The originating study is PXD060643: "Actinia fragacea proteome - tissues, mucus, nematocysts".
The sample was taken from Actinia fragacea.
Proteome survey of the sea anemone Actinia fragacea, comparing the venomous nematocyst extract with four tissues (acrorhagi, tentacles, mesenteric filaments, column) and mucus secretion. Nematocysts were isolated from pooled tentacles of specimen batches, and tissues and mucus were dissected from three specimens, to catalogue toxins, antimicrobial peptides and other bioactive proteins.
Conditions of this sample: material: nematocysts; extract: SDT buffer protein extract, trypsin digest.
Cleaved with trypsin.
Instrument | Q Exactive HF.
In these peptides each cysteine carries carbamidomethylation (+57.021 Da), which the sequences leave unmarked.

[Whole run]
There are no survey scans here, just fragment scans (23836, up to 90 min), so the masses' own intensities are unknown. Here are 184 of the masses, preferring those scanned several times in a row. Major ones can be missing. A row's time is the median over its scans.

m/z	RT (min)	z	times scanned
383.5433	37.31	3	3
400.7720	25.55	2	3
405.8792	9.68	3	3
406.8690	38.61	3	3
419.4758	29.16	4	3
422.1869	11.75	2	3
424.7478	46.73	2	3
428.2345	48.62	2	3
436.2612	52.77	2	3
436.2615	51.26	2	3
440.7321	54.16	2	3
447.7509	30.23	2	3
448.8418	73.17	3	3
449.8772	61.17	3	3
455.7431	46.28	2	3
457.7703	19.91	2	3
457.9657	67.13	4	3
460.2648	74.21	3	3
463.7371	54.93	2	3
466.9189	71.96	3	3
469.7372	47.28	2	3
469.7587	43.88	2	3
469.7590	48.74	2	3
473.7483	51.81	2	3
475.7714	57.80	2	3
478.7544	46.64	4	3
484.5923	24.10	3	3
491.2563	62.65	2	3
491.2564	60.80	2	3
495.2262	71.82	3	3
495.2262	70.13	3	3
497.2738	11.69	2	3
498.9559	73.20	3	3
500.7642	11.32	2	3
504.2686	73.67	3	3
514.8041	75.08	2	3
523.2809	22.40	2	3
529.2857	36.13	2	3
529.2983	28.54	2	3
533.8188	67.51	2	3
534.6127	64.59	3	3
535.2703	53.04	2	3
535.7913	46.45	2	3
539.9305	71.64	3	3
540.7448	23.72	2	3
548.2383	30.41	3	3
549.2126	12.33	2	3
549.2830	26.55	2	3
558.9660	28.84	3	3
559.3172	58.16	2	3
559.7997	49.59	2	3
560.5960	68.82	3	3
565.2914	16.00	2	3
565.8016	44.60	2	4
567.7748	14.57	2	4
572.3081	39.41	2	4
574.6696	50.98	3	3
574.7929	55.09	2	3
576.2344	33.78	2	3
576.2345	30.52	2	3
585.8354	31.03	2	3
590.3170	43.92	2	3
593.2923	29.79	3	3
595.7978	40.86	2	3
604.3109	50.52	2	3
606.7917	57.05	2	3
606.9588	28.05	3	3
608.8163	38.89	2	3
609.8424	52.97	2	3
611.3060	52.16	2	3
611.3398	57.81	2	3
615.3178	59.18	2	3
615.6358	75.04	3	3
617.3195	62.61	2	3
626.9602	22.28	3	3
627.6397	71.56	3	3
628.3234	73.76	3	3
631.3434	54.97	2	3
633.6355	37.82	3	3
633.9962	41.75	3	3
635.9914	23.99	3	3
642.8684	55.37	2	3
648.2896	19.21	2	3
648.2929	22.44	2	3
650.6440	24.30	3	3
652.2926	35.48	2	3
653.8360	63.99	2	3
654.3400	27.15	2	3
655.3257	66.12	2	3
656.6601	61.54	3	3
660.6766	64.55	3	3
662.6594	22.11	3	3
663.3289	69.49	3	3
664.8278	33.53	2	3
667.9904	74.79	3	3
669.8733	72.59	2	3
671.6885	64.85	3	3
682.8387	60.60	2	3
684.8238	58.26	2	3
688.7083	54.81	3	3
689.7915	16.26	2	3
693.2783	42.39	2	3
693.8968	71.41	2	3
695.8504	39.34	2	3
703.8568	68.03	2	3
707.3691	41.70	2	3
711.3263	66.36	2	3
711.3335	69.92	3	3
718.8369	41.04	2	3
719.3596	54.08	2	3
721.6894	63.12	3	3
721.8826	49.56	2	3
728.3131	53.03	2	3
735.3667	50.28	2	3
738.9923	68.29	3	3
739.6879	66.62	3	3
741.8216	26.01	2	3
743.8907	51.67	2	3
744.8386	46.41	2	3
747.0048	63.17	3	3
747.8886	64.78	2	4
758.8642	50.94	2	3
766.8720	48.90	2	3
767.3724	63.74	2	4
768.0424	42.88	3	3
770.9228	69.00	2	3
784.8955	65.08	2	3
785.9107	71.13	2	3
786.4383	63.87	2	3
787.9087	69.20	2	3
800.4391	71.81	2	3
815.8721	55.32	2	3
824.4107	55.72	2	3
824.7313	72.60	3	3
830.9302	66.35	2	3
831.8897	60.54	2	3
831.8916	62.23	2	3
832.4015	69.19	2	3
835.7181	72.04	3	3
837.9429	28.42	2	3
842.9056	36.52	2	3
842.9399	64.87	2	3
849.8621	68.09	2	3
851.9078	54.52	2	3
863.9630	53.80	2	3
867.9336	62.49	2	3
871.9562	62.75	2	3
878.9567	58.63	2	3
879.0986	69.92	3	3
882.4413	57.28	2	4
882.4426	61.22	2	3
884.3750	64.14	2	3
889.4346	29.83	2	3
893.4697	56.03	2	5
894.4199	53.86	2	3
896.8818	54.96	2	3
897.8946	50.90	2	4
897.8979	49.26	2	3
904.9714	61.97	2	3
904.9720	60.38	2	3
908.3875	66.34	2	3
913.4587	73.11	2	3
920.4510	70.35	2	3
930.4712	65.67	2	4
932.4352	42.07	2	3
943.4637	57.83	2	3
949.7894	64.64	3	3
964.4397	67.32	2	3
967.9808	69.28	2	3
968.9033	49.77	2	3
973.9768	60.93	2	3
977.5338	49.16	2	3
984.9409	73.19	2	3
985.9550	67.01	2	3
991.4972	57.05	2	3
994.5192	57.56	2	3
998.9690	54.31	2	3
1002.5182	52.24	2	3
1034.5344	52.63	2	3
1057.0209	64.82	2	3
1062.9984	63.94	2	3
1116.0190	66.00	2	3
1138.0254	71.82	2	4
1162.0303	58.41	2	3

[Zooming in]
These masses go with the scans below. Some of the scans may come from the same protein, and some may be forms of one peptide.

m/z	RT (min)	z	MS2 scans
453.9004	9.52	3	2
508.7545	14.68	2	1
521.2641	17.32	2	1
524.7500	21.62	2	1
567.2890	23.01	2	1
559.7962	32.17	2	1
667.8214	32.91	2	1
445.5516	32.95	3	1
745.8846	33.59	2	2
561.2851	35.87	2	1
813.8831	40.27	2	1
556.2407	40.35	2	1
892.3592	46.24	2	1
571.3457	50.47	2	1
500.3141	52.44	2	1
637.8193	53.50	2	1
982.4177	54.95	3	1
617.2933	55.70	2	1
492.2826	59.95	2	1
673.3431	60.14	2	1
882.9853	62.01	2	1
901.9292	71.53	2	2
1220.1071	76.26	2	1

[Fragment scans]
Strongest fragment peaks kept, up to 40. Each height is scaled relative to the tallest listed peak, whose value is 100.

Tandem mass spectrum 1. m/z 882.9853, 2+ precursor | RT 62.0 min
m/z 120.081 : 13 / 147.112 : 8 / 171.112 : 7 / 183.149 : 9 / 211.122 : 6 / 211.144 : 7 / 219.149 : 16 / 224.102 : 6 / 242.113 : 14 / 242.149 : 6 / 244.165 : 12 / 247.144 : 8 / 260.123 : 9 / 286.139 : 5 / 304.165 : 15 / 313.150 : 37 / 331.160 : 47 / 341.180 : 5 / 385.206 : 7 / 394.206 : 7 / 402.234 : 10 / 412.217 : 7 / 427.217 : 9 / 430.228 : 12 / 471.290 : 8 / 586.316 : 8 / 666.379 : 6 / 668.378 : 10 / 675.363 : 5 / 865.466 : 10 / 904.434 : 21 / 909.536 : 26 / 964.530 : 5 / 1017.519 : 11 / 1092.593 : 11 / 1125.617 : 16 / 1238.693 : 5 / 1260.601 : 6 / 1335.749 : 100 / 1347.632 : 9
Proposed peptides:
#1 ASTAVPLSEPILDVQPK (prob. 99%)
From: Cytochrome b-c1 complex subunit 2, mitochondrial-like (LOC116297235, A0A6P8I9F6, Actinia tenebrosa)
Fragment annotation:
m/z 120.081 : 13 ? / 147.112 : 8 y_1+ / 171.112 : 7 int(AV) / 183.149 : 9 int(PL-CO) / 211.122 : 6 ? / 211.144 : 7 int(PL) / 219.149 : 16 ? / 224.102 : 6 ? / 242.113 : 14 b_3-H2O+ / 242.149 : 6 ? / 244.165 : 12 y_2+ / 247.144 : 8 ? / 260.123 : 9 b_3+ / 286.139 : 5 ? / 304.165 : 15 ? / 313.150 : 37 b_4-H2O+ / 331.160 : 47 b_4+ / 341.180 : 5 ? / 385.206 : 7 ? / 394.206 : 7 ? / 402.234 : 10 a_5+ / 412.217 : 7 b_5-H2O+ / 427.217 : 9 int(PLSE) / 430.228 : 12 b_5+ / 471.290 : 8 y_4+ / 586.316 : 8 y_5+ / 666.379 : 6 int(PILDVQ) / 668.378 : 10 y_12++ / 675.363 : 5 ? / 865.466 : 10 ? / 904.434 : 21 ? / 909.536 : 26 y_8+ / 964.530 : 5 ? / 1017.519 : 11 ? / 1092.593 : 11 ? / 1125.617 : 16 y_10+ / 1238.693 : 5 y_11+ / 1260.601 : 6 ? / 1335.749 : 100 y_12+ / 1347.632 : 9 ?

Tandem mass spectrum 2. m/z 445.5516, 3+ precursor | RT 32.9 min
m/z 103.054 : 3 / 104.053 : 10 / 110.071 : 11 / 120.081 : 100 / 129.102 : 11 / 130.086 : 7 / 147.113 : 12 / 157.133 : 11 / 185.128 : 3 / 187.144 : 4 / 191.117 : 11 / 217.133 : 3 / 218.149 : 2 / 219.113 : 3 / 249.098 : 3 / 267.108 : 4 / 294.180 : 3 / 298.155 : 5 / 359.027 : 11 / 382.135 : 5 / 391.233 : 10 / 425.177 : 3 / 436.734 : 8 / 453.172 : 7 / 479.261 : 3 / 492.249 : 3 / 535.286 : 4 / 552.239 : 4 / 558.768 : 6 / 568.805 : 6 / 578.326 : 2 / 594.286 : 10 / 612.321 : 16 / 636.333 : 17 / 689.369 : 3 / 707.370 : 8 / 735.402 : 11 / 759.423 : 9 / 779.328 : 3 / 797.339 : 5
Proposed peptides:
#1 FADEHVTGSPFK (prob. 99%)
From: Filamin-A-like (LOC116305872, A0A6P8IWE9, Actinia tenebrosa)
Fragment annotation:
m/z 103.054 : 3 ? / 104.053 : 10 ? / 110.071 : 11 immonium H / 120.081 : 100 immonium F / 129.102 : 11 y_1-H2O+ / 130.086 : 7 y_1-NH3+ / 147.113 : 12 y_1+ / 157.133 : 11 ? / 185.128 : 3 ? / 187.144 : 4 ? / 191.117 : 11 a_2+ / 217.133 : 3 ? / 218.149 : 2 ? / 219.113 : 3 b_2+ / 249.098 : 3 int(EH-H2O) / 267.108 : 4 int(EH) / 294.180 : 3 y_2+ / 298.155 : 5 ? / 359.027 : 11 ? / 382.135 : 5 int(DEH) / 391.233 : 10 y_3+ / 425.177 : 3 ? / 436.734 : 8 y_8++ / 453.172 : 7 int(ADEH) / 479.261 : 3 ? / 492.249 : 3 y_9-H2O++ / 535.286 : 4 y_5+ / 552.239 : 4 ? / 558.768 : 6 y_10++ / 568.805 : 6 ? / 578.326 : 2 ? / 594.286 : 10 y_11++ / 612.321 : 16 ? / 636.333 : 17 y_6+ / 689.369 : 3 ? / 707.370 : 8 ? / 735.402 : 11 y_7+ / 759.423 : 9 ? / 779.328 : 3 ? / 797.339 : 5 ?

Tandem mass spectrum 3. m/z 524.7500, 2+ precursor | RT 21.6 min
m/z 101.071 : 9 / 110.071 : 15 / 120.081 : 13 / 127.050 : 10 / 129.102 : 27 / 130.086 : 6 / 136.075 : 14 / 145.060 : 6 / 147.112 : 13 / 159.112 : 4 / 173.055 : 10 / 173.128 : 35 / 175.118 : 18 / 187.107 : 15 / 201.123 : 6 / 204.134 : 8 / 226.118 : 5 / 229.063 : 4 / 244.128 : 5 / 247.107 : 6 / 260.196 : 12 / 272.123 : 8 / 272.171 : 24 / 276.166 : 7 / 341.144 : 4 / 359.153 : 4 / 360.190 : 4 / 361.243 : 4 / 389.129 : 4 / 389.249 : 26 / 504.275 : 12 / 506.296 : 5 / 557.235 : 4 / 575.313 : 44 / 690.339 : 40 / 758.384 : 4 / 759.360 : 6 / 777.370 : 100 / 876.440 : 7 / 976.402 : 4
Proposed peptides:
#1 GDVSDADLTR (prob. 99%)
From: Cytochrome b-c1 complex subunit 2, mitochondrial-like (LOC116297235, A0A6P8I9F6, Actinia tenebrosa)
Fragment annotation:
m/z 101.071 : 9 ? / 110.071 : 15 ? / 120.081 : 13 ? / 127.050 : 10 ? / 129.102 : 27 ? / 130.086 : 6 ? / 136.075 : 14 ? / 145.060 : 6 a_2+ / 147.112 : 13 ? / 159.112 : 4 int(VS-CO) / 173.055 : 10 b_2+ / 173.128 : 35 ? / 175.118 : 18 y_1+ / 187.107 : 15 int(VS) / 201.123 : 6 ? / 204.134 : 8 ? / 226.118 : 5 ? / 229.063 : 4 ? / 244.128 : 5 a_3+ / 247.107 : 6 ? / 260.196 : 12 ? / 272.123 : 8 b_3+ / 272.171 : 24 ? / 276.166 : 7 y_2+ / 341.144 : 4 b_4-H2O+ / 359.153 : 4 b_4+ / 360.190 : 4 ? / 361.243 : 4 ? / 389.129 : 4 int(SDAD) / 389.249 : 26 y_3+ / 504.275 : 12 y_4+ / 506.296 : 5 ? / 557.235 : 4 ? / 575.313 : 44 y_5+ / 690.339 : 40 y_6+ / 758.384 : 4 ? / 759.360 : 6 y_7-H2O+ / 777.370 : 100 y_7+ / 876.440 : 7 y_8+ / 976.402 : 4 ?

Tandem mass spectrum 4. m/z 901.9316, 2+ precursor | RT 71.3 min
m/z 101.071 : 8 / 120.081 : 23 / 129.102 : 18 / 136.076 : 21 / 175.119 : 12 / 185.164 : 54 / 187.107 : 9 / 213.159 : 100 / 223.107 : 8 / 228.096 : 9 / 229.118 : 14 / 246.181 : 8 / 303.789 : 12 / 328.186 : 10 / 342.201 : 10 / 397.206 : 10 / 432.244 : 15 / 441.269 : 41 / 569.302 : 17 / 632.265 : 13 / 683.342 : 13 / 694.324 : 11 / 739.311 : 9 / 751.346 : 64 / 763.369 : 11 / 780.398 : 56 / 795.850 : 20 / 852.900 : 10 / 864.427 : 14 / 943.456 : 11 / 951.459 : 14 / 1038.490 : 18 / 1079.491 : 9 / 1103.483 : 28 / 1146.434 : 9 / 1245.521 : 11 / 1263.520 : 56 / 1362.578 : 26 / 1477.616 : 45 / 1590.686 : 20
Proposed peptides: none found

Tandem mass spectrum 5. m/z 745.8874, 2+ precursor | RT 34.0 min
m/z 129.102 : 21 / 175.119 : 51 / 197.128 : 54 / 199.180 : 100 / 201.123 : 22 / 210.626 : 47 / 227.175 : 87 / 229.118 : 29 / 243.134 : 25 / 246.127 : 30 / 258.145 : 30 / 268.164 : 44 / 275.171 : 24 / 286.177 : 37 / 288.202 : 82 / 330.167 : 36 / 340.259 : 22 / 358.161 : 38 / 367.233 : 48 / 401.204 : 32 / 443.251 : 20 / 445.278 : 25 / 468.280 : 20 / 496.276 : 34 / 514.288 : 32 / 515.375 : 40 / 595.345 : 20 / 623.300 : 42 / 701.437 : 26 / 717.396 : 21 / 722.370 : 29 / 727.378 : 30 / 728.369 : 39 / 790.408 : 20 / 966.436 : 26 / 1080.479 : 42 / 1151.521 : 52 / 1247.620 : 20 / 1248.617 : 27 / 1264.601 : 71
Proposed peptides:
#1 IILANDEVASSSSGK (prob. 90%)
From: Titin-like isoform X1 (LOC116300042, A0A6P8IES4, Actinia tenebrosa)
Fragment annotation:
m/z 129.102 : 21 y_1-H2O+ / 175.119 : 51 ? / 197.128 : 54 ? / 199.180 : 100 a_2+ / 201.123 : 22 ? / 210.626 : 47 ? / 227.175 : 87 b_2+ / 229.118 : 29 ? / 243.134 : 25 ? / 246.127 : 30 ? / 258.145 : 30 int(VAS) / 268.164 : 44 ? / 275.171 : 24 ? / 286.177 : 37 ? / 288.202 : 82 ? / 330.167 : 36 ? / 340.259 : 22 b_3+ / 358.161 : 38 ? / 367.233 : 48 ? / 401.204 : 32 ? / 443.251 : 20 ? / 445.278 : 25 ? / 468.280 : 20 ? / 496.276 : 34 ? / 514.288 : 32 ? / 515.375 : 40 ? / 595.345 : 20 ? / 623.300 : 42 y_7+ / 701.437 : 26 ? / 717.396 : 21 ? / 722.370 : 29 y_8+ / 727.378 : 30 ? / 728.369 : 39 ? / 790.408 : 20 ? / 966.436 : 26 y_10+ / 1080.479 : 42 y_11+ / 1151.521 : 52 y_12+ / 1247.620 : 20 ? / 1248.617 : 27 ? / 1264.601 : 71 y_13+

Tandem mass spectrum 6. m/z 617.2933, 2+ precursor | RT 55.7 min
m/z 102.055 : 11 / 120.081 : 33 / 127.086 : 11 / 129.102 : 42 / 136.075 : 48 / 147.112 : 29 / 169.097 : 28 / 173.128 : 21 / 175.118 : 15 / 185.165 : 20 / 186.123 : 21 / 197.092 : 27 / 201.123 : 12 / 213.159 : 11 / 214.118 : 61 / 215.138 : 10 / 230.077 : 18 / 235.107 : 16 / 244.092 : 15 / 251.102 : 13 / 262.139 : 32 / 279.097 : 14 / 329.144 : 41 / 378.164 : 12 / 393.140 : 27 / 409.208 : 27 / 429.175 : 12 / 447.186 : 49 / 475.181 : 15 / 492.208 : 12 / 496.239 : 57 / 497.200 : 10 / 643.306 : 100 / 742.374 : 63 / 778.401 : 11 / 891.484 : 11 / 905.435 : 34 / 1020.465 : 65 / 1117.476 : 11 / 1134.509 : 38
Proposed peptides:
#1 VNDYVFSFDK (prob. 99%)
From: arginine--tRNA ligase (LOC116289578, A0A6P8HB84, Actinia tenebrosa)
Fragment annotation:
m/z 102.055 : 11 ? / 120.081 : 33 immonium F / 127.086 : 11 ? / 129.102 : 42 y_1-H2O+ / 136.075 : 48 immonium Y / 147.112 : 29 y_1+ / 169.097 : 28 ? / 173.128 : 21 ? / 175.118 : 15 ? / 185.165 : 20 ? / 186.123 : 21 a_2+ / 197.092 : 27 b_2-NH3+ / 201.123 : 12 ? / 213.159 : 11 ? / 214.118 : 61 b_2+ / 215.138 : 10 ? / 230.077 : 18 int(ND) / 235.107 : 16 int(FS) / 244.092 : 15 ? / 251.102 : 13 int(DY-CO) / 262.139 : 32 y_2+ / 279.097 : 14 int(DY) / 329.144 : 41 b_3+ / 378.164 : 12 int(DYV) / 393.140 : 27 int(NDY) / 409.208 : 27 y_3+ / 429.175 : 12 ? / 447.186 : 49 ? / 475.181 : 15 b_4-NH3+ / 492.208 : 12 b_4+ / 496.239 : 57 y_4+ / 497.200 : 10 int(FSFD) / 643.306 : 100 y_5+ / 742.374 : 63 y_6+ / 778.401 : 11 ? / 891.484 : 11 ? / 905.435 : 34 y_7+ / 1020.465 : 65 y_8+ / 1117.476 : 11 y_9-NH3+ / 1134.509 : 38 y_9+

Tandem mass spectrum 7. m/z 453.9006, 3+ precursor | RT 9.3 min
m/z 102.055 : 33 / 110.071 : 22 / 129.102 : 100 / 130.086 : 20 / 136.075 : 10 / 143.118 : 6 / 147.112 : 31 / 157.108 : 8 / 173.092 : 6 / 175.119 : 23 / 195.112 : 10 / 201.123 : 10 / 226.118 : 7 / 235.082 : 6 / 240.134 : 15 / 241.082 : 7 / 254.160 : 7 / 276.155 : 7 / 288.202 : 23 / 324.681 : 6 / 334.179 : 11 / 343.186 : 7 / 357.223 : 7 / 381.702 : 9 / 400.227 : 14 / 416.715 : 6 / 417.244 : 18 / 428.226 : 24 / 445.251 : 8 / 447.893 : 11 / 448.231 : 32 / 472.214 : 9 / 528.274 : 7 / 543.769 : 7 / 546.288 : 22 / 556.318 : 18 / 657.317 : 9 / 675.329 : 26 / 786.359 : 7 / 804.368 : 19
Proposed peptides:
#1 RPSSKEEEELR (prob. 99%)
From: Filamin-A-like (LOC116305872, A0A6P8IWE9, Actinia tenebrosa)
Fragment annotation:
m/z 102.055 : 33 immonium E / 110.071 : 22 ? / 129.102 : 100 ? / 130.086 : 20 ? / 136.075 : 10 ? / 143.118 : 6 ? / 147.112 : 31 ? / 157.108 : 8 y_1-H2O+ / 173.092 : 6 ? / 175.119 : 23 y_1+ / 195.112 : 10 ? / 201.123 : 10 ? / 226.118 : 7 ? / 235.082 : 6 ? / 240.134 : 15 ? / 241.082 : 7 ? / 254.160 : 7 b_2+ / 276.155 : 7 ? / 288.202 : 23 y_2+ / 324.681 : 6 ? / 334.179 : 11 b_6-H2O++ / 343.186 : 7 b_6++ / 357.223 : 7 ? / 381.702 : 9 ? / 400.227 : 14 a_4+ / 416.715 : 6 ? / 417.244 : 18 y_3+ / 428.226 : 24 b_4+ / 445.251 : 8 ? / 447.893 : 11 prec-H2O+++ / 448.231 : 32 ? / 472.214 : 9 ? / 528.274 : 7 y_4-H2O+ / 543.769 : 7 ? / 546.288 : 22 y_4+ / 556.318 : 18 b_5+ / 657.317 : 9 y_5-H2O+ / 675.329 : 26 y_5+ / 786.359 : 7 y_6-H2O+ / 804.368 : 19 y_6+

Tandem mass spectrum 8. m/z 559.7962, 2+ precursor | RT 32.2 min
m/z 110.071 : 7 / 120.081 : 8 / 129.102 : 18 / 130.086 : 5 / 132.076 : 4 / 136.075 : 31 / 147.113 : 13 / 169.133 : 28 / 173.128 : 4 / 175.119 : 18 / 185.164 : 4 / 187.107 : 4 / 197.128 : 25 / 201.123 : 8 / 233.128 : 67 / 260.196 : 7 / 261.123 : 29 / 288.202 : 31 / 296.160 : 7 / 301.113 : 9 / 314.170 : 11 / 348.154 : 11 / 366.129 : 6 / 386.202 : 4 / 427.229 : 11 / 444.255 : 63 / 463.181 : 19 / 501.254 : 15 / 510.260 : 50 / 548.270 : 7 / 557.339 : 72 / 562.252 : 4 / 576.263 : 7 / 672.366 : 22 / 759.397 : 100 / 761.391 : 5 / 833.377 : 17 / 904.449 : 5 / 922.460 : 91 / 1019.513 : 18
Proposed peptides:
#1 VPYSDIPATR (prob. 99%)
From: Prolactin-releasing peptide receptor-like (LOC116299813, A0A6P8IDL1, Actinia tenebrosa)
Fragment annotation:
m/z 110.071 : 7 ? / 120.081 : 8 ? / 129.102 : 18 ? / 130.086 : 5 ? / 132.076 : 4 ? / 136.075 : 31 immonium Y / 147.113 : 13 ? / 169.133 : 28 a_2+ / 173.128 : 4 ? / 175.119 : 18 y_1+ / 185.164 : 4 ? / 187.107 : 4 ? / 197.128 : 25 b_2+ / 201.123 : 8 ? / 233.128 : 67 int(PY-CO) / 260.196 : 7 ? / 261.123 : 29 int(PY) / 288.202 : 31 ? / 296.160 : 7 ? / 301.113 : 9 ? / 314.170 : 11 ? / 348.154 : 11 int(PYS) / 366.129 : 6 int(YSD) / 386.202 : 4 ? / 427.229 : 11 y_4-NH3+ / 444.255 : 63 y_4+ / 463.181 : 19 int(PYSD) / 501.254 : 15 y_9-H2O++ / 510.260 : 50 y_9++ / 548.270 : 7 ? / 557.339 : 72 y_5+ / 562.252 : 4 b_5+ / 576.263 : 7 int(PYSDI) / 672.366 : 22 y_6+ / 759.397 : 100 y_7+ / 761.391 : 5 ? / 833.377 : 17 ? / 904.449 : 5 y_8-H2O+ / 922.460 : 91 y_8+ / 1019.513 : 18 y_9+

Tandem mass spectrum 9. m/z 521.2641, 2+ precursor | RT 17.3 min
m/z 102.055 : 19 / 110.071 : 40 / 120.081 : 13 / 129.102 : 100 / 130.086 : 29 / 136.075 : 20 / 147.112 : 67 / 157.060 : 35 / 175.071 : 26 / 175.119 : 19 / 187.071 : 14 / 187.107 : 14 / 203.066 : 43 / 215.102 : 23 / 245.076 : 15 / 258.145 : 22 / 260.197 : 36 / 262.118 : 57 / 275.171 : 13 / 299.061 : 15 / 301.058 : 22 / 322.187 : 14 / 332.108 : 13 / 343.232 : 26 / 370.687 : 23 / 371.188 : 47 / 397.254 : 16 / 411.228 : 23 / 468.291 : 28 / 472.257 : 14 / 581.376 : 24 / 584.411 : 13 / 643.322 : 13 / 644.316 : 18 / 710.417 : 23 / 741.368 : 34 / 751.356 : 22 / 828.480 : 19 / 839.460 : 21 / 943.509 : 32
Proposed peptides:
#1 SDEEIAHIK (prob. 99%)
From: Uncharacterized protein LOC116293809 (LOC116293809, A0A6P8HL71, Actinia tenebrosa)
Fragment annotation:
m/z 102.055 : 19 immonium E / 110.071 : 40 immonium H / 120.081 : 13 ? / 129.102 : 100 y_1-H2O+ / 130.086 : 29 y_1-NH3+ / 136.075 : 20 ? / 147.112 : 67 y_1+ / 157.060 : 35 ? / 175.071 : 26 a_2+ / 175.119 : 19 ? / 187.071 : 14 ? / 187.107 : 14 ? / 203.066 : 43 b_2+ / 215.102 : 23 ? / 245.076 : 15 ? / 258.145 : 22 ? / 260.197 : 36 y_2+ / 262.118 : 57 ? / 275.171 : 13 ? / 299.061 : 15 ? / 301.058 : 22 ? / 322.187 : 14 int(IAH) / 332.108 : 13 b_3+ / 343.232 : 26 ? / 370.687 : 23 ? / 371.188 : 47 ? / 397.254 : 16 y_3+ / 411.228 : 23 y_7-H2O++ / 468.291 : 28 y_4+ / 472.257 : 14 ? / 581.376 : 24 y_5+ / 584.411 : 13 ? / 643.322 : 13 ? / 644.316 : 18 ? / 710.417 : 23 y_6+ / 741.368 : 34 ? / 751.356 : 22 ? / 828.480 : 19 ? / 839.460 : 21 y_7+ / 943.509 : 32 ?

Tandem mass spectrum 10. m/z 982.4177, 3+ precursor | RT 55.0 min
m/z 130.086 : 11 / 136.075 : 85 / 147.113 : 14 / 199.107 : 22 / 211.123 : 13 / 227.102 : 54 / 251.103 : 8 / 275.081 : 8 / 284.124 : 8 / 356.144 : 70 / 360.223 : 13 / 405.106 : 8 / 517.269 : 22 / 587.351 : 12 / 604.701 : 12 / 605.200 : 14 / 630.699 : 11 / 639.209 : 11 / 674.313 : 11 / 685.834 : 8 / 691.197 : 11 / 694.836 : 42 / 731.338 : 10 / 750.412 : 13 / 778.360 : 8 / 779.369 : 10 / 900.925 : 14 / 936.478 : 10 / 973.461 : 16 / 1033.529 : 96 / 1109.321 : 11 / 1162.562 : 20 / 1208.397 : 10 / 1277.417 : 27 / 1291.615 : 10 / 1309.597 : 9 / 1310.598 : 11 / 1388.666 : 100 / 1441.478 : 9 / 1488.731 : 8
Proposed peptides:
#1 CEDNGDGSCNVSYVPEEPGEYNINVK (prob. 90%)
From: Filamin-A-like (LOC116305872, A0A6P8IWE9, Actinia tenebrosa)
Fragment annotation:
m/z 130.086 : 11 y_1-NH3+ / 136.075 : 85 immonium Y / 147.113 : 14 y_1+ / 199.107 : 22 int(PE-CO) / 211.123 : 13 ? / 227.102 : 54 int(PE) / 251.103 : 8 int(SY) / 275.081 : 8 int(CN) / 284.124 : 8 int(EPG) / 356.144 : 70 int(PEE) / 360.223 : 13 y_3+ / 405.106 : 8 b_3+ / 517.269 : 22 y_9++ / 587.351 : 12 y_5+ / 604.701 : 12 ? / 605.200 : 14 ? / 630.699 : 11 ? / 639.209 : 11 ? / 674.313 : 11 int(PGEYNI) / 685.834 : 8 y_12-H2O++ / 691.197 : 11 b_6+ / 694.836 : 42 y_12++ / 731.338 : 10 ? / 750.412 : 13 y_6+ / 778.360 : 8 ? / 779.369 : 10 ? / 900.925 : 14 ? / 936.478 : 10 y_8+ / 973.461 : 16 ? / 1033.529 : 96 y_9+ / 1109.321 : 11 b_10+ / 1162.562 : 20 y_10+ / 1208.397 : 10 b_11+ / 1277.417 : 27 b_12-H2O+ / 1291.615 : 10 y_11+ / 1309.597 : 9 ? / 1310.598 : 11 ? / 1388.666 : 100 y_12+ / 1441.478 : 9 ? / 1488.731 : 8 ?

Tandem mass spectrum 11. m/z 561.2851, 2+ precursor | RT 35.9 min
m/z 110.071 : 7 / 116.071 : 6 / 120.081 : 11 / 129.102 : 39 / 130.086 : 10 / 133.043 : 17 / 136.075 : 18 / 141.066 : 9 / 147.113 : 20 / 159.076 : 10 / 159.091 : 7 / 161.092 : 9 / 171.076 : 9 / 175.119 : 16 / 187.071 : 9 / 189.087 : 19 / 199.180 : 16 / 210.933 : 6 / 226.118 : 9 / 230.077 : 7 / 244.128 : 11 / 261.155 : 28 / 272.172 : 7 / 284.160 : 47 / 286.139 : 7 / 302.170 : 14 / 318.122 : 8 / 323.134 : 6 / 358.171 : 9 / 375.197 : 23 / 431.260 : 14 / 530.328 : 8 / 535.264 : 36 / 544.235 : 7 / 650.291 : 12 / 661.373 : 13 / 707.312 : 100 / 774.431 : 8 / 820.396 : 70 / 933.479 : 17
Proposed peptides:
#1 STIIGDSICR (prob. 99%)
From: arginine--tRNA ligase (LOC116289578, A0A6P8HB84, Actinia tenebrosa)
Fragment annotation:
m/z 110.071 : 7 ? / 116.071 : 6 ? / 120.081 : 11 ? / 129.102 : 39 ? / 130.086 : 10 ? / 133.043 : 17 immonium C(cam) / 136.075 : 18 ? / 141.066 : 9 ? / 147.113 : 20 ? / 159.076 : 10 ? / 159.091 : 7 ? / 161.092 : 9 a_2+ / 171.076 : 9 b_2-H2O+ / 175.119 : 16 y_1+ / 187.071 : 9 ? / 189.087 : 19 b_2+ / 199.180 : 16 ? / 210.933 : 6 ? / 226.118 : 9 ? / 230.077 : 7 ? / 244.128 : 11 ? / 261.155 : 28 ? / 272.172 : 7 ? / 284.160 : 47 b_3-H2O+ / 286.139 : 7 int(IGD) / 302.170 : 14 b_3+ / 318.122 : 8 y_2-NH3+ / 323.134 : 6 ? / 358.171 : 9 ? / 375.197 : 23 ? / 431.260 : 14 ? / 530.328 : 8 ? / 535.264 : 36 y_4+ / 544.235 : 7 ? / 650.291 : 12 y_5+ / 661.373 : 13 ? / 707.312 : 100 y_6+ / 774.431 : 8 ? / 820.396 : 70 y_7+ / 933.479 : 17 y_8+

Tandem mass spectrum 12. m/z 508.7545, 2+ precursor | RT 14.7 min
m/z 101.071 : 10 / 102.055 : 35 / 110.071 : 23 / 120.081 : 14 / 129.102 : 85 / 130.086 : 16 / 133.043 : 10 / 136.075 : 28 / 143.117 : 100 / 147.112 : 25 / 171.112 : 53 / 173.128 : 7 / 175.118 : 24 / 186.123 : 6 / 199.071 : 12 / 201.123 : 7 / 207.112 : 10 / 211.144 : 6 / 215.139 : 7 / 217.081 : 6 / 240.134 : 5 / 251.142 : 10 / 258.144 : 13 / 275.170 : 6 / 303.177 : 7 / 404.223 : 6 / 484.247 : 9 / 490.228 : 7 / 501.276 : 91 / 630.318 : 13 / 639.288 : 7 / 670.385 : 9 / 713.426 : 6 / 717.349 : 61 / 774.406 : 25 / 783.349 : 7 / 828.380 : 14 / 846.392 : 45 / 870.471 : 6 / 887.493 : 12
Proposed peptides:
#1 GLESEPTQR (prob. 99%)
From: Filamin-A-like (LOC116305872, A0A6P8IWE9, Actinia tenebrosa)
Fragment annotation:
m/z 101.071 : 10 immonium Q / 102.055 : 35 immonium E / 110.071 : 23 ? / 120.081 : 14 ? / 129.102 : 85 ? / 130.086 : 16 ? / 133.043 : 10 ? / 136.075 : 28 ? / 143.117 : 100 a_2+ / 147.112 : 25 ? / 171.112 : 53 b_2+ / 173.128 : 7 ? / 175.118 : 24 y_1+ / 186.123 : 6 ? / 199.071 : 12 int(ES-H2O) / 201.123 : 7 ? / 207.112 : 10 ? / 211.144 : 6 ? / 215.139 : 7 ? / 217.081 : 6 int(ES) / 240.134 : 5 ? / 251.142 : 10 y_4++ / 258.144 : 13 ? / 275.170 : 6 ? / 303.177 : 7 y_2+ / 404.223 : 6 y_3+ / 484.247 : 9 y_4-NH3+ / 490.228 : 7 ? / 501.276 : 91 y_4+ / 630.318 : 13 y_5+ / 639.288 : 7 ? / 670.385 : 9 ? / 713.426 : 6 ? / 717.349 : 61 y_6+ / 774.406 : 25 ? / 783.349 : 7 ? / 828.380 : 14 y_7-H2O+ / 846.392 : 45 y_7+ / 870.471 : 6 ? / 887.493 : 12 ?

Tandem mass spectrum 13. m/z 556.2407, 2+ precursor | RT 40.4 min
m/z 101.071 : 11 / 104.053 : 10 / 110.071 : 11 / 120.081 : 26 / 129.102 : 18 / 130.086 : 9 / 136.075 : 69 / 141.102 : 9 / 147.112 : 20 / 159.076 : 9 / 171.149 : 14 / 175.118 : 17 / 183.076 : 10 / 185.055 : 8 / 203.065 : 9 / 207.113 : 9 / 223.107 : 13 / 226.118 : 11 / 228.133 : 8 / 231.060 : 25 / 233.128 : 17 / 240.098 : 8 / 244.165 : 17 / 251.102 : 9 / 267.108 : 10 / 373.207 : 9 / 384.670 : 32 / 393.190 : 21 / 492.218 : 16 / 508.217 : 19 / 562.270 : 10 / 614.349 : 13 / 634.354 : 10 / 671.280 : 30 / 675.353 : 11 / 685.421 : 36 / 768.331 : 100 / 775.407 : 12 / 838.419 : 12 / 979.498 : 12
Proposed peptides:
#1 DDLPYDSMR (prob. 99%)
From: Prolactin-releasing peptide receptor-like (LOC116299813, A0A6P8IDL1, Actinia tenebrosa)
Fragment annotation:
m/z 101.071 : 11 ? / 104.053 : 10 immonium M / 110.071 : 11 ? / 120.081 : 26 ? / 129.102 : 18 ? / 130.086 : 9 ? / 136.075 : 69 immonium Y / 141.102 : 9 ? / 147.112 : 20 ? / 159.076 : 9 ? / 171.149 : 14 ? / 175.118 : 17 y_1+ / 183.076 : 10 ? / 185.055 : 8 ? / 203.065 : 9 a_2+ / 207.113 : 9 ? / 223.107 : 13 ? / 226.118 : 11 ? / 228.133 : 8 ? / 231.060 : 25 b_2+ / 233.128 : 17 ? / 240.098 : 8 ? / 244.165 : 17 ? / 251.102 : 9 ? / 267.108 : 10 ? / 373.207 : 9 ? / 384.670 : 32 y_6++ / 393.190 : 21 y_3+ / 492.218 : 16 ? / 508.217 : 19 y_4+ / 562.270 : 10 ? / 614.349 : 13 ? / 634.354 : 10 ? / 671.280 : 30 y_5+ / 675.353 : 11 ? / 685.421 : 36 ? / 768.331 : 100 y_6+ / 775.407 : 12 ? / 838.419 : 12 ? / 979.498 : 12 ?

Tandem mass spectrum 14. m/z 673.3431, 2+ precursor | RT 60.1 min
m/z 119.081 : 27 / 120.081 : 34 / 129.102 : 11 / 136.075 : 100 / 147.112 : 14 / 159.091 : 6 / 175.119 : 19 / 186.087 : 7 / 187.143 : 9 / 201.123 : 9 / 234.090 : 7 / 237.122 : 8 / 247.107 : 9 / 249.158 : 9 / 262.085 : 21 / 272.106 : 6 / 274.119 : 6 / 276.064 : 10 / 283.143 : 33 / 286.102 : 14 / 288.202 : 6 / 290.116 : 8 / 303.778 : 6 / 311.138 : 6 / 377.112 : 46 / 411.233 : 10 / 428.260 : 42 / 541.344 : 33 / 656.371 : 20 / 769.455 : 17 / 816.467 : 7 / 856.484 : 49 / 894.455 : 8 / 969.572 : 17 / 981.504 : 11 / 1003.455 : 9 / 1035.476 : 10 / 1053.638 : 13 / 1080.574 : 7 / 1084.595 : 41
Proposed peptides:
#1 TCDLSLDIPGVR (prob. 99%)
From: Filamin-A-like (LOC116305872, A0A6P8IWE9, Actinia tenebrosa)
Fragment annotation:
m/z 119.081 : 27 ? / 120.081 : 34 ? / 129.102 : 11 ? / 136.075 : 100 ? / 147.112 : 14 ? / 159.091 : 6 ? / 175.119 : 19 y_1+ / 186.087 : 7 ? / 187.143 : 9 ? / 201.123 : 9 int(LS) / 234.090 : 7 a_2+ / 237.122 : 8 ? / 247.107 : 9 ? / 249.158 : 9 ? / 262.085 : 21 b_2+ / 272.106 : 6 ? / 274.119 : 6 ? / 276.064 : 10 int(CD) / 283.143 : 33 ? / 286.102 : 14 ? / 288.202 : 6 ? / 290.116 : 8 ? / 303.778 : 6 ? / 311.138 : 6 ? / 377.112 : 46 b_3+ / 411.233 : 10 y_4-NH3+ / 428.260 : 42 y_4+ / 541.344 : 33 y_5+ / 656.371 : 20 y_6+ / 769.455 : 17 y_7+ / 816.467 : 7 ? / 856.484 : 49 y_8+ / 894.455 : 8 ? / 969.572 : 17 y_9+ / 981.504 : 11 ? / 1003.455 : 9 ? / 1035.476 : 10 ? / 1053.638 : 13 ? / 1080.574 : 7 ? / 1084.595 : 41 y_10+

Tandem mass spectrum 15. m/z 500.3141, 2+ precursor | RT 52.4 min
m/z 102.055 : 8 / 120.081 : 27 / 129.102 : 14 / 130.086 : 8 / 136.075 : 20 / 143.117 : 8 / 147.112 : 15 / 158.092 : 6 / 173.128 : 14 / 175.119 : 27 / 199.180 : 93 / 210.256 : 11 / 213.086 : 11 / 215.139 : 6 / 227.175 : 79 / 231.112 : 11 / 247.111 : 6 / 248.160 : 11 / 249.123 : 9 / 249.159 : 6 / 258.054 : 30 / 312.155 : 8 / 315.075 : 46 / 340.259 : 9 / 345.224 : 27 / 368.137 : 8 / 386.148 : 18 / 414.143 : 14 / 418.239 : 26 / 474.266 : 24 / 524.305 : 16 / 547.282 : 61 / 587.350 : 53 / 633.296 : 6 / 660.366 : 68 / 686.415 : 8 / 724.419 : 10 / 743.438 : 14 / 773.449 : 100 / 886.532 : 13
Proposed peptides:
#1 LLLLEATAR (prob. 99%)
From: arginine--tRNA ligase (LOC116289578, A0A6P8HB84, Actinia tenebrosa)
Fragment annotation:
m/z 102.055 : 8 immonium E / 120.081 : 27 ? / 129.102 : 14 ? / 130.086 : 8 ? / 136.075 : 20 ? / 143.117 : 8 ? / 147.112 : 15 ? / 158.092 : 6 y_1-NH3+ / 173.128 : 14 ? / 175.119 : 27 y_1+ / 199.180 : 93 a_2+ / 210.256 : 11 ? / 213.086 : 11 ? / 215.139 : 6 ? / 227.175 : 79 b_2+ / 231.112 : 11 ? / 247.111 : 6 ? / 248.160 : 11 ? / 249.123 : 9 ? / 249.159 : 6 ? / 258.054 : 30 ? / 312.155 : 8 ? / 315.075 : 46 ? / 340.259 : 9 b_3+ / 345.224 : 27 ? / 368.137 : 8 ? / 386.148 : 18 ? / 414.143 : 14 ? / 418.239 : 26 y_4+ / 474.266 : 24 ? / 524.305 : 16 ? / 547.282 : 61 y_5+ / 587.350 : 53 ? / 633.296 : 6 ? / 660.366 : 68 y_6+ / 686.415 : 8 ? / 724.419 : 10 ? / 743.438 : 14 ? / 773.449 : 100 y_7+ / 886.532 : 13 y_8+

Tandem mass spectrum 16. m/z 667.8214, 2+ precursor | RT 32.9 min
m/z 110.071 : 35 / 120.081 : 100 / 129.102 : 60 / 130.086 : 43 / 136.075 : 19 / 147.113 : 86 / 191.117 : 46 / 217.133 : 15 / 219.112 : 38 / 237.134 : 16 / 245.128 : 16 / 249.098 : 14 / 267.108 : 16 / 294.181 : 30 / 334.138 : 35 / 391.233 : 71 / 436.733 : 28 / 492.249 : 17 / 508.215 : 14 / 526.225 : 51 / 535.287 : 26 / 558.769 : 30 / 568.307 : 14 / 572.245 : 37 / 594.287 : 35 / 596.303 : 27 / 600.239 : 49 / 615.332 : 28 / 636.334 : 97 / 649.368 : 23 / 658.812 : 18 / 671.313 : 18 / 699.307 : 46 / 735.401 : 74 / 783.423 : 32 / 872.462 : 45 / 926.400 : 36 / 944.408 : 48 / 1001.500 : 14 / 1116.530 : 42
Same neutral mass as scan 2, at another charge and at about the same time. Recurring here: that scan's y_2+, y_3+, y_5+, y_6+, y_7+, y_8++, y_10++ and y_11++.
Proposed peptides:
#1 FADEHVTGSPFK (prob. 99%)
From: Filamin-A-like (LOC116305872, A0A6P8IWE9, Actinia tenebrosa)
Fragment annotation:
m/z 110.071 : 35 immonium H / 120.081 : 100 immonium F / 129.102 : 60 y_1-H2O+ / 130.086 : 43 y_1-NH3+ / 136.075 : 19 ? / 147.113 : 86 y_1+ / 191.117 : 46 a_2+ / 217.133 : 15 int(PF-CO) / 219.112 : 38 b_2+ / 237.134 : 16 int(HV) / 245.128 : 16 int(PF) / 249.098 : 14 int(EH-H2O) / 267.108 : 16 int(EH) / 294.181 : 30 y_2+ / 334.138 : 35 b_3+ / 391.233 : 71 y_3+ / 436.733 : 28 y_8++ / 492.249 : 17 y_9-H2O++ / 508.215 : 14 ? / 526.225 : 51 ? / 535.287 : 26 y_5+ / 558.769 : 30 y_10++ / 568.307 : 14 ? / 572.245 : 37 a_5+ / 594.287 : 35 y_11++ / 596.303 : 27 ? / 600.239 : 49 b_5+ / 615.332 : 28 ? / 636.334 : 97 y_6+ / 649.368 : 23 ? / 658.812 : 18 prec-H2O++ / 671.313 : 18 a_6+ / 699.307 : 46 b_6+ / 735.401 : 74 y_7+ / 783.423 : 32 ? / 872.462 : 45 y_8+ / 926.400 : 36 b_9-H2O+ / 944.408 : 48 b_9+ / 1001.500 : 14 y_9+ / 1116.530 : 42 y_10+

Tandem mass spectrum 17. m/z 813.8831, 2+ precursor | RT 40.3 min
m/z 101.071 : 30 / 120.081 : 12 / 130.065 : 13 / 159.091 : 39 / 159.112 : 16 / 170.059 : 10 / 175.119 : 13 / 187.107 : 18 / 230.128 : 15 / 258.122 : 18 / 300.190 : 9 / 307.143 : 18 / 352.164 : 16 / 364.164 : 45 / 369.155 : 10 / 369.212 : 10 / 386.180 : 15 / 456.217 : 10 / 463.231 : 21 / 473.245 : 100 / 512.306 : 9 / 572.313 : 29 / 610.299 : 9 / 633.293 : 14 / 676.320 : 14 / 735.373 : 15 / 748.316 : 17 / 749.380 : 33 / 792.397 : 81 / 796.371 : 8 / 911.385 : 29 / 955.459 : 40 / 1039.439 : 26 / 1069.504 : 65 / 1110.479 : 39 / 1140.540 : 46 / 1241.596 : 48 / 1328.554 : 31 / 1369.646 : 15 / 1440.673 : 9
Proposed peptides:
#1 WAQTANYGYVPNSR (prob. 99%)
From: Sialate O-acetylesterase-like (LOC116287818, A0A6P8H1W5, Actinia tenebrosa)
Fragment annotation:
m/z 101.071 : 30 immonium Q / 120.081 : 12 ? / 130.065 : 13 ? / 159.091 : 39 immonium W / 159.112 : 16 ? / 170.059 : 10 ? / 175.119 : 13 y_1+ / 187.107 : 18 ? / 230.128 : 15 a_2+ / 258.122 : 18 b_2+ / 300.190 : 9 ? / 307.143 : 18 ? / 352.164 : 16 ? / 364.164 : 45 ? / 369.155 : 10 b_3-NH3+ / 369.212 : 10 ? / 386.180 : 15 b_3+ / 456.217 : 10 y_4-NH3+ / 463.231 : 21 ? / 473.245 : 100 y_4+ / 512.306 : 9 ? / 572.313 : 29 y_5+ / 610.299 : 9 ? / 633.293 : 14 ? / 676.320 : 14 y_12-H2O++ / 735.373 : 15 y_6+ / 748.316 : 17 ? / 749.380 : 33 ? / 792.397 : 81 y_7+ / 796.371 : 8 ? / 911.385 : 29 ? / 955.459 : 40 y_8+ / 1039.439 : 26 ? / 1069.504 : 65 y_9+ / 1110.479 : 39 ? / 1140.540 : 46 y_10+ / 1241.596 : 48 y_11+ / 1328.554 : 31 ? / 1369.646 : 15 y_12+ / 1440.673 : 9 y_13+
Likely interfering peptide: SVISMAQYDQENSR, 2+, precursor 814.37. Ions: b_2+ 187.107, b_3+ 300.190, y_5+ 633.293, y_6+ 748.316, y_7+ 911.385, y_8+ 1039.439, y_9+ 1110.479, y_11+ 1328.554

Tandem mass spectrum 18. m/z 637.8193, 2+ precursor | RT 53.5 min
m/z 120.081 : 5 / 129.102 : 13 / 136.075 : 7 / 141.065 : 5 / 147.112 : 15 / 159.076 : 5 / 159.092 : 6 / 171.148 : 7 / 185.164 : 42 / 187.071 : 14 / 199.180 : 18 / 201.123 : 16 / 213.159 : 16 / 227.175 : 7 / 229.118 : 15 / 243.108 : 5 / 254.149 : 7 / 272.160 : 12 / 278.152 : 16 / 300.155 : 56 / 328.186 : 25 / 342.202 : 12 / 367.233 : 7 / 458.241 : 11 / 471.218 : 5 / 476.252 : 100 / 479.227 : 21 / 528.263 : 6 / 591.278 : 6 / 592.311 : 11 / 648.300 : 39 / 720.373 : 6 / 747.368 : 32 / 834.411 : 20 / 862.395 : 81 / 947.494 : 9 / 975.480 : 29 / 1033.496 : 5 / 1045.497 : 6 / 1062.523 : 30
Proposed peptides:
#1 ADLLDVGDPTMK (prob. 99%)
From: Uncharacterized protein LOC116293809 (LOC116293809, A0A6P8HL71, Actinia tenebrosa)
Fragment annotation:
m/z 120.081 : 5 ? / 129.102 : 13 y_1-H2O+ / 136.075 : 7 ? / 141.065 : 5 ? / 147.112 : 15 y_1+ / 159.076 : 5 a_2+ / 159.092 : 6 ? / 171.148 : 7 ? / 185.164 : 42 ? / 187.071 : 14 b_2+ / 199.180 : 18 int(LL-CO) / 201.123 : 16 int(DL-CO) / 213.159 : 16 ? / 227.175 : 7 int(LL) / 229.118 : 15 int(DL) / 243.108 : 5 ? / 254.149 : 7 ? / 272.160 : 12 a_3+ / 278.152 : 16 y_2+ / 300.155 : 56 b_3+ / 328.186 : 25 int(LDV) / 342.202 : 12 int(DLL) / 367.233 : 7 ? / 458.241 : 11 y_4-H2O+ / 471.218 : 5 ? / 476.252 : 100 y_4+ / 479.227 : 21 ? / 528.263 : 6 b_5+ / 591.278 : 6 y_5+ / 592.311 : 11 ? / 648.300 : 39 y_6+ / 720.373 : 6 ? / 747.368 : 32 y_7+ / 834.411 : 20 ? / 862.395 : 81 y_8+ / 947.494 : 9 ? / 975.480 : 29 y_9+ / 1033.496 : 5 ? / 1045.497 : 6 ? / 1062.523 : 30 ?

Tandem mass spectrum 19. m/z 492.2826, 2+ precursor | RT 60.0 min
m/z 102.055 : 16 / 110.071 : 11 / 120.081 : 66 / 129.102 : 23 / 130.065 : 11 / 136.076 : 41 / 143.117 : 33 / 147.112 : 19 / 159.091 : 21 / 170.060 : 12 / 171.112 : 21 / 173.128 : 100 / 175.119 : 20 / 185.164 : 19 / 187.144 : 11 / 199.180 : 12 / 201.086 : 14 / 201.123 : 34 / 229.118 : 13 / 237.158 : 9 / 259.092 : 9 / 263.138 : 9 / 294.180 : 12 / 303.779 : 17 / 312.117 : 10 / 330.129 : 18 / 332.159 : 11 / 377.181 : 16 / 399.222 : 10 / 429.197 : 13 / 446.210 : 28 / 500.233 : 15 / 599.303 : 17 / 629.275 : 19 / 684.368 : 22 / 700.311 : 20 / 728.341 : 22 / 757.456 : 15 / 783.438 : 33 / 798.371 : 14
Proposed peptides:
#1 SLVYNLFK (prob. 95%)
From: Uncharacterized protein LOC116308503 (LOC116308503, A0A6P8JAQ1, Actinia tenebrosa)
Fragment annotation:
m/z 102.055 : 16 ? / 110.071 : 11 ? / 120.081 : 66 immonium F / 129.102 : 23 y_1-H2O+ / 130.065 : 11 ? / 136.076 : 41 immonium Y / 143.117 : 33 ? / 147.112 : 19 y_1+ / 159.091 : 21 ? / 170.060 : 12 ? / 171.112 : 21 ? / 173.128 : 100 a_2+ / 175.119 : 20 ? / 185.164 : 19 ? / 187.144 : 11 ? / 199.180 : 12 ? / 201.086 : 14 ? / 201.123 : 34 b_2+ / 229.118 : 13 ? / 237.158 : 9 ? / 259.092 : 9 ? / 263.138 : 9 ? / 294.180 : 12 y_2+ / 303.779 : 17 ? / 312.117 : 10 ? / 330.129 : 18 ? / 332.159 : 11 ? / 377.181 : 16 int(VYN) / 399.222 : 10 ? / 429.197 : 13 ? / 446.210 : 28 ? / 500.233 : 15 ? / 599.303 : 17 ? / 629.275 : 19 ? / 684.368 : 22 y_5+ / 700.311 : 20 ? / 728.341 : 22 ? / 757.456 : 15 ? / 783.438 : 33 y_6+ / 798.371 : 14 ?

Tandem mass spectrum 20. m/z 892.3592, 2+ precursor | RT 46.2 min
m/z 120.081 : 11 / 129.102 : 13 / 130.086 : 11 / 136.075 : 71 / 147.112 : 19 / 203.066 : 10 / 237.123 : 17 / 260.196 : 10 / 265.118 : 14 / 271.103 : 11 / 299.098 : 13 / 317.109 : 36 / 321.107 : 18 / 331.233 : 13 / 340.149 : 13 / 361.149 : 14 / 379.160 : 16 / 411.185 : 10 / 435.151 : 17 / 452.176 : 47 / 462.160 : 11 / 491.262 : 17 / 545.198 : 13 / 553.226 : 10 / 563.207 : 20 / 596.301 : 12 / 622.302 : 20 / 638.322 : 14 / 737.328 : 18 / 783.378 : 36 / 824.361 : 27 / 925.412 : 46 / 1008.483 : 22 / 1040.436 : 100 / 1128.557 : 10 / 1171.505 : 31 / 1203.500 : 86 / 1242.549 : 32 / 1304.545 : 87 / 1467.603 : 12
Proposed peptides:
#1 SDGGYTYDTSDMCALK (prob. 99%)
From: arginine--tRNA ligase (LOC116289578, A0A6P8HB84, Actinia tenebrosa)
Fragment annotation:
m/z 120.081 : 11 ? / 129.102 : 13 y_1-H2O+ / 130.086 : 11 y_1-NH3+ / 136.075 : 71 immonium Y / 147.112 : 19 y_1+ / 203.066 : 10 b_2+ / 237.123 : 17 int(YT-CO) / 260.196 : 10 y_2+ / 265.118 : 14 int(YT) / 271.103 : 11 ? / 299.098 : 13 b_4-H2O+ / 317.109 : 36 b_4+ / 321.107 : 18 ? / 331.233 : 13 y_3+ / 340.149 : 13 ? / 361.149 : 14 ? / 379.160 : 16 int(GGYT) / 411.185 : 10 ? / 435.151 : 17 int(TSDM) / 452.176 : 47 ? / 462.160 : 11 b_5-H2O+ / 491.262 : 17 y_4+ / 545.198 : 13 ? / 553.226 : 10 ? / 563.207 : 20 b_6-H2O+ / 596.301 : 12 ? / 622.302 : 20 y_5+ / 638.322 : 14 ? / 737.328 : 18 y_6+ / 783.378 : 36 ? / 824.361 : 27 y_7+ / 925.412 : 46 y_8+ / 1008.483 : 22 ? / 1040.436 : 100 y_9+ / 1128.557 : 10 ? / 1171.505 : 31 ? / 1203.500 : 86 y_10+ / 1242.549 : 32 ? / 1304.545 : 87 y_11+ / 1467.603 : 12 y_12+

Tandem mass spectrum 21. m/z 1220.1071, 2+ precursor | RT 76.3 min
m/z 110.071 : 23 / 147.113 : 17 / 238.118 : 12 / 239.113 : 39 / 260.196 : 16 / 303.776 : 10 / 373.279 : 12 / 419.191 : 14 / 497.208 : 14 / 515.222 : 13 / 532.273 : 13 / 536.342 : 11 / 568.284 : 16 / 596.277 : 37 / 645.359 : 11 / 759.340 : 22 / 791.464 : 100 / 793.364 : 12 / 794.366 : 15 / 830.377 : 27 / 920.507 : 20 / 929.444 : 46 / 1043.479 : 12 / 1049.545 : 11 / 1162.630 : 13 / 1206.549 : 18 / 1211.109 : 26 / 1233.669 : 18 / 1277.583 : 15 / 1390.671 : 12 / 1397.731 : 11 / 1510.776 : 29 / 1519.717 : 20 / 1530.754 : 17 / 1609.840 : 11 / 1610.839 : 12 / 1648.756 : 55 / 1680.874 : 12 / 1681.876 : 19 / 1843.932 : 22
Proposed peptides:
#1 HTGSNVYAVNYALEEPGTYILK (prob. 90%)
From: Filamin-A-like (LOC116305872, A0A6P8IWE9, Actinia tenebrosa)
Fragment annotation:
m/z 110.071 : 23 immonium H / 147.113 : 17 y_1+ / 238.118 : 12 ? / 239.113 : 39 b_2+ / 260.196 : 16 y_2+ / 303.776 : 10 ? / 373.279 : 12 y_3+ / 419.191 : 14 int(PGTY) / 497.208 : 14 b_5+ / 515.222 : 13 ? / 532.273 : 13 int(PGTYI) / 536.342 : 11 y_4+ / 568.284 : 16 a_6+ / 596.277 : 37 b_6+ / 645.359 : 11 int(PGTYIL) / 759.340 : 22 b_7+ / 791.464 : 100 y_7+ / 793.364 : 12 ? / 794.366 : 15 ? / 830.377 : 27 b_8+ / 920.507 : 20 y_8+ / 929.444 : 46 b_9+ / 1043.479 : 12 b_10+ / 1049.545 : 11 y_9+ / 1162.630 : 13 y_10+ / 1206.549 : 18 b_11+ / 1211.109 : 26 prec-H2O++ / 1233.669 : 18 y_11+ / 1277.583 : 15 b_12+ / 1390.671 : 12 b_13+ / 1397.731 : 11 ? / 1510.776 : 29 y_13+ / 1519.717 : 20 b_14+ / 1530.754 : 17 ? / 1609.840 : 11 y_14+ / 1610.839 : 12 y_14+ iso1 / 1648.756 : 55 b_15+ / 1680.874 : 12 y_15+ / 1681.876 : 19 y_15+ iso1 / 1843.932 : 22 y_16+

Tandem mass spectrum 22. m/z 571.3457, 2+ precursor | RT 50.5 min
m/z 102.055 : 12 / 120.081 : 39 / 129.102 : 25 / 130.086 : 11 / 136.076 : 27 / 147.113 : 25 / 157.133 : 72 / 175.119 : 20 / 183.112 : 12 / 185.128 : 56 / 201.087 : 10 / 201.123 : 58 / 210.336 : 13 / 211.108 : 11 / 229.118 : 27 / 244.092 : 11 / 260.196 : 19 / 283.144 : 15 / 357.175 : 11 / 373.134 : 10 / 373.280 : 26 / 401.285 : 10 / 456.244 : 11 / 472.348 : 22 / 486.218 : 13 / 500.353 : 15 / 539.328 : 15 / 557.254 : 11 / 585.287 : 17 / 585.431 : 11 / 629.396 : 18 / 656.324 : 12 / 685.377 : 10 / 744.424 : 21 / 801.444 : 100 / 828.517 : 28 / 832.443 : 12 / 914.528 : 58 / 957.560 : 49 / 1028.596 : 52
Proposed peptides:
#1 IAEDQIVILK (prob. 99%)
From: arginine--tRNA ligase (LOC116289578, A0A6P8HB84, Actinia tenebrosa)
Fragment annotation:
m/z 102.055 : 12 immonium E / 120.081 : 39 ? / 129.102 : 25 y_1-H2O+ / 130.086 : 11 y_1-NH3+ / 136.076 : 27 ? / 147.113 : 25 y_1+ / 157.133 : 72 a_2+ / 175.119 : 20 ? / 183.112 : 12 ? / 185.128 : 56 b_2+ / 201.087 : 10 ? / 201.123 : 58 ? / 210.336 : 13 ? / 211.108 : 11 ? / 229.118 : 27 ? / 244.092 : 11 ? / 260.196 : 19 y_2+ / 283.144 : 15 ? / 357.175 : 11 int(DQI) / 373.134 : 10 int(EDQ) / 373.280 : 26 y_3+ / 401.285 : 10 ? / 456.244 : 11 int(DQIV) / 472.348 : 22 y_4+ / 486.218 : 13 int(EDQI) / 500.353 : 15 ? / 539.328 : 15 ? / 557.254 : 11 b_5+ / 585.287 : 17 ? / 585.431 : 11 y_5+ / 629.396 : 18 ? / 656.324 : 12 ? / 685.377 : 10 ? / 744.424 : 21 ? / 801.444 : 100 ? / 828.517 : 28 y_7+ / 832.443 : 12 ? / 914.528 : 58 ? / 957.560 : 49 y_8+ / 1028.596 : 52 y_9+

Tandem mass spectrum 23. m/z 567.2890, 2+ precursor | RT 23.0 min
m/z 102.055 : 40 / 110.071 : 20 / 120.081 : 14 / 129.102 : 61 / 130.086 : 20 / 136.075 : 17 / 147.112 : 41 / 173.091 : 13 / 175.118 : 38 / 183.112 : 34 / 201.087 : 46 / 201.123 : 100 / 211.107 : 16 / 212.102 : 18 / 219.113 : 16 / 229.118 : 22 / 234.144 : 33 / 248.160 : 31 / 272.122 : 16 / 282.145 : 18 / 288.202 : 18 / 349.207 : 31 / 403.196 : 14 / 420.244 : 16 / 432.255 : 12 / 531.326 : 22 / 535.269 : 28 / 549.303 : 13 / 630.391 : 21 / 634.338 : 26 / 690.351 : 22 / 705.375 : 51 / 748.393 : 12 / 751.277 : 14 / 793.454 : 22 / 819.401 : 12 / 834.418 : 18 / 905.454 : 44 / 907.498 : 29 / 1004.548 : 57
Proposed peptides:
#1 EVAEAVDSVSK (prob. 99%)
From: Cytochrome b-c1 complex subunit 2, mitochondrial-like (LOC116297235, A0A6P8I9F6, Actinia tenebrosa)
Fragment annotation:
m/z 102.055 : 40 a_1+ / 110.071 : 20 ? / 120.081 : 14 ? / 129.102 : 61 y_1-H2O+ / 130.086 : 20 y_1-NH3+ / 136.075 : 17 ? / 147.112 : 41 y_1+ / 173.091 : 13 int(AE-CO) / 175.118 : 38 ? / 183.112 : 34 ? / 201.087 : 46 int(AE) / 201.123 : 100 a_2+ / 211.107 : 16 b_2-H2O+ / 212.102 : 18 ? / 219.113 : 16 ? / 229.118 : 22 b_2+ / 234.144 : 33 y_2+ / 248.160 : 31 ? / 272.122 : 16 int(AEA) / 282.145 : 18 b_3-H2O+ / 288.202 : 18 ? / 349.207 : 31 ? / 403.196 : 14 ? / 420.244 : 16 y_4+ / 432.255 : 12 ? / 531.326 : 22 ? / 535.269 : 28 y_5+ / 549.303 : 13 ? / 630.391 : 21 ? / 634.338 : 26 y_6+ / 690.351 : 22 ? / 705.375 : 51 y_7+ / 748.393 : 12 ? / 751.277 : 14 ? / 793.454 : 22 ? / 819.401 : 12 ? / 834.418 : 18 y_8+ / 905.454 : 44 y_9+ / 907.498 : 29 ? / 1004.548 : 57 ?
Likely interfering peptide: KPNYVVIGSR, 2+, precursor 566.83. Ions: y_1+ 175.118, y_4+ 432.255, y_5+ 531.326, y_6+ 630.391, y_7+ 793.454, y_8+ 907.498, y_9+ 1004.548

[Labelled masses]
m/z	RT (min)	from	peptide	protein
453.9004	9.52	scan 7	RPSSKEEEELR	Filamin-A-like (A0A6P8IWE9)
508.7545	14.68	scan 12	GLESEPTQR	Filamin-A-like (A0A6P8IWE9)
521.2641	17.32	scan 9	SDEEIAHIK	Uncharacterized protein LOC116293809 (A0A6P8HL71)
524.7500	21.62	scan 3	GDVSDADLTR	Cytochrome b-c1 complex subunit 2, mitochondrial-like (A0A6P8I9F6)
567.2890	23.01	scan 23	EVAEAVDSVSK	Cytochrome b-c1 complex subunit 2, mitochondrial-like (A0A6P8I9F6)
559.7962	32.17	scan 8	VPYSDIPATR	Prolactin-releasing peptide receptor-like (A0A6P8IDL1)
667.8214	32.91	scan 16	FADEHVTGSPFK	Filamin-A-like (A0A6P8IWE9)
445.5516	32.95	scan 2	FADEHVTGSPFK	Filamin-A-like (A0A6P8IWE9)
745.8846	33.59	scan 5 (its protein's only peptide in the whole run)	IILANDEVASSSSGK	Titin-like isoform X1 (A0A6P8IES4) (rests on one peptide)
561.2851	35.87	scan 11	STIIGDSICR	arginine--tRNA ligase (A0A6P8HB84)
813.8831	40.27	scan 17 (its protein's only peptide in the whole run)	WAQTANYGYVPNSR	Sialate O-acetylesterase-like (A0A6P8H1W5) (rests on one peptide)
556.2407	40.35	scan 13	DDLPYDSMR	Prolactin-releasing peptide receptor-like (A0A6P8IDL1)
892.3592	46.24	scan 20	SDGGYTYDTSDMCALK	arginine--tRNA ligase (A0A6P8HB84)
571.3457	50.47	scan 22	IAEDQIVILK	arginine--tRNA ligase (A0A6P8HB84)
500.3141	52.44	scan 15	LLLLEATAR	arginine--tRNA ligase (A0A6P8HB84)
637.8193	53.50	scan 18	ADLLDVGDPTMK	Uncharacterized protein LOC116293809 (A0A6P8HL71)
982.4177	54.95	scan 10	CEDNGDGSCNVSYVPEEPGEYNINVK	Filamin-A-like (A0A6P8IWE9)
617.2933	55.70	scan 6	VNDYVFSFDK	arginine--tRNA ligase (A0A6P8HB84)
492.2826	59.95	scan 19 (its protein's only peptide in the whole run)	SLVYNLFK	Uncharacterized protein LOC116308503 (A0A6P8JAQ1) (rests on one peptide)
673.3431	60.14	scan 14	TCDLSLDIPGVR	Filamin-A-like (A0A6P8IWE9)
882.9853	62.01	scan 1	ASTAVPLSEPILDVQPK	Cytochrome b-c1 complex subunit 2, mitochondrial-like (A0A6P8I9F6)
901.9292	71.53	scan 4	no label	-
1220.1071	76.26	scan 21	HTGSNVYAVNYALEEPGTYILK	Filamin-A-like (A0A6P8IWE9)

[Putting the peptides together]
- Scans 1, 3 and 23: 3 peptides of Cytochrome b-c1 complex subunit 2, mitochondrial-like (LOC116297235, A0A6P8I9F6, Actinia tenebrosa). These scans cover residues 27-43, 380-389 and 427-437 of its 704 residues.
- Scans 2, 7, 10, 12, 14, 16 and 21: 6 peptides of Filamin-A-like (LOC116305872, A0A6P8IWE9, Actinia tenebrosa). These scans cover residues 1663-1688, 2009-2019, 2076-2087, 2408-2419, 2437-2445 and 2885-2906 of its 2923 residues.
- Scans 6, 11, 15, 20 and 22: 5 peptides of arginine--tRNA ligase (LOC116289578, A0A6P8HB84, Actinia tenebrosa). These scans cover residues 68-77, 277-286, 441-456, 576-585 and 698-706 of its 723 residues.
- Scans 8 and 13: 2 peptides of Prolactin-releasing peptide receptor-like (LOC116299813, A0A6P8IDL1, Actinia tenebrosa). These scans cover residues 332-341 and 434-442 of its 536 residues.
- Scans 9 and 18: 2 peptides of Uncharacterized protein LOC116293809 (LOC116293809, A0A6P8HL71, Actinia tenebrosa). These scans cover residues 166-177 and 183-191 of its 427 residues.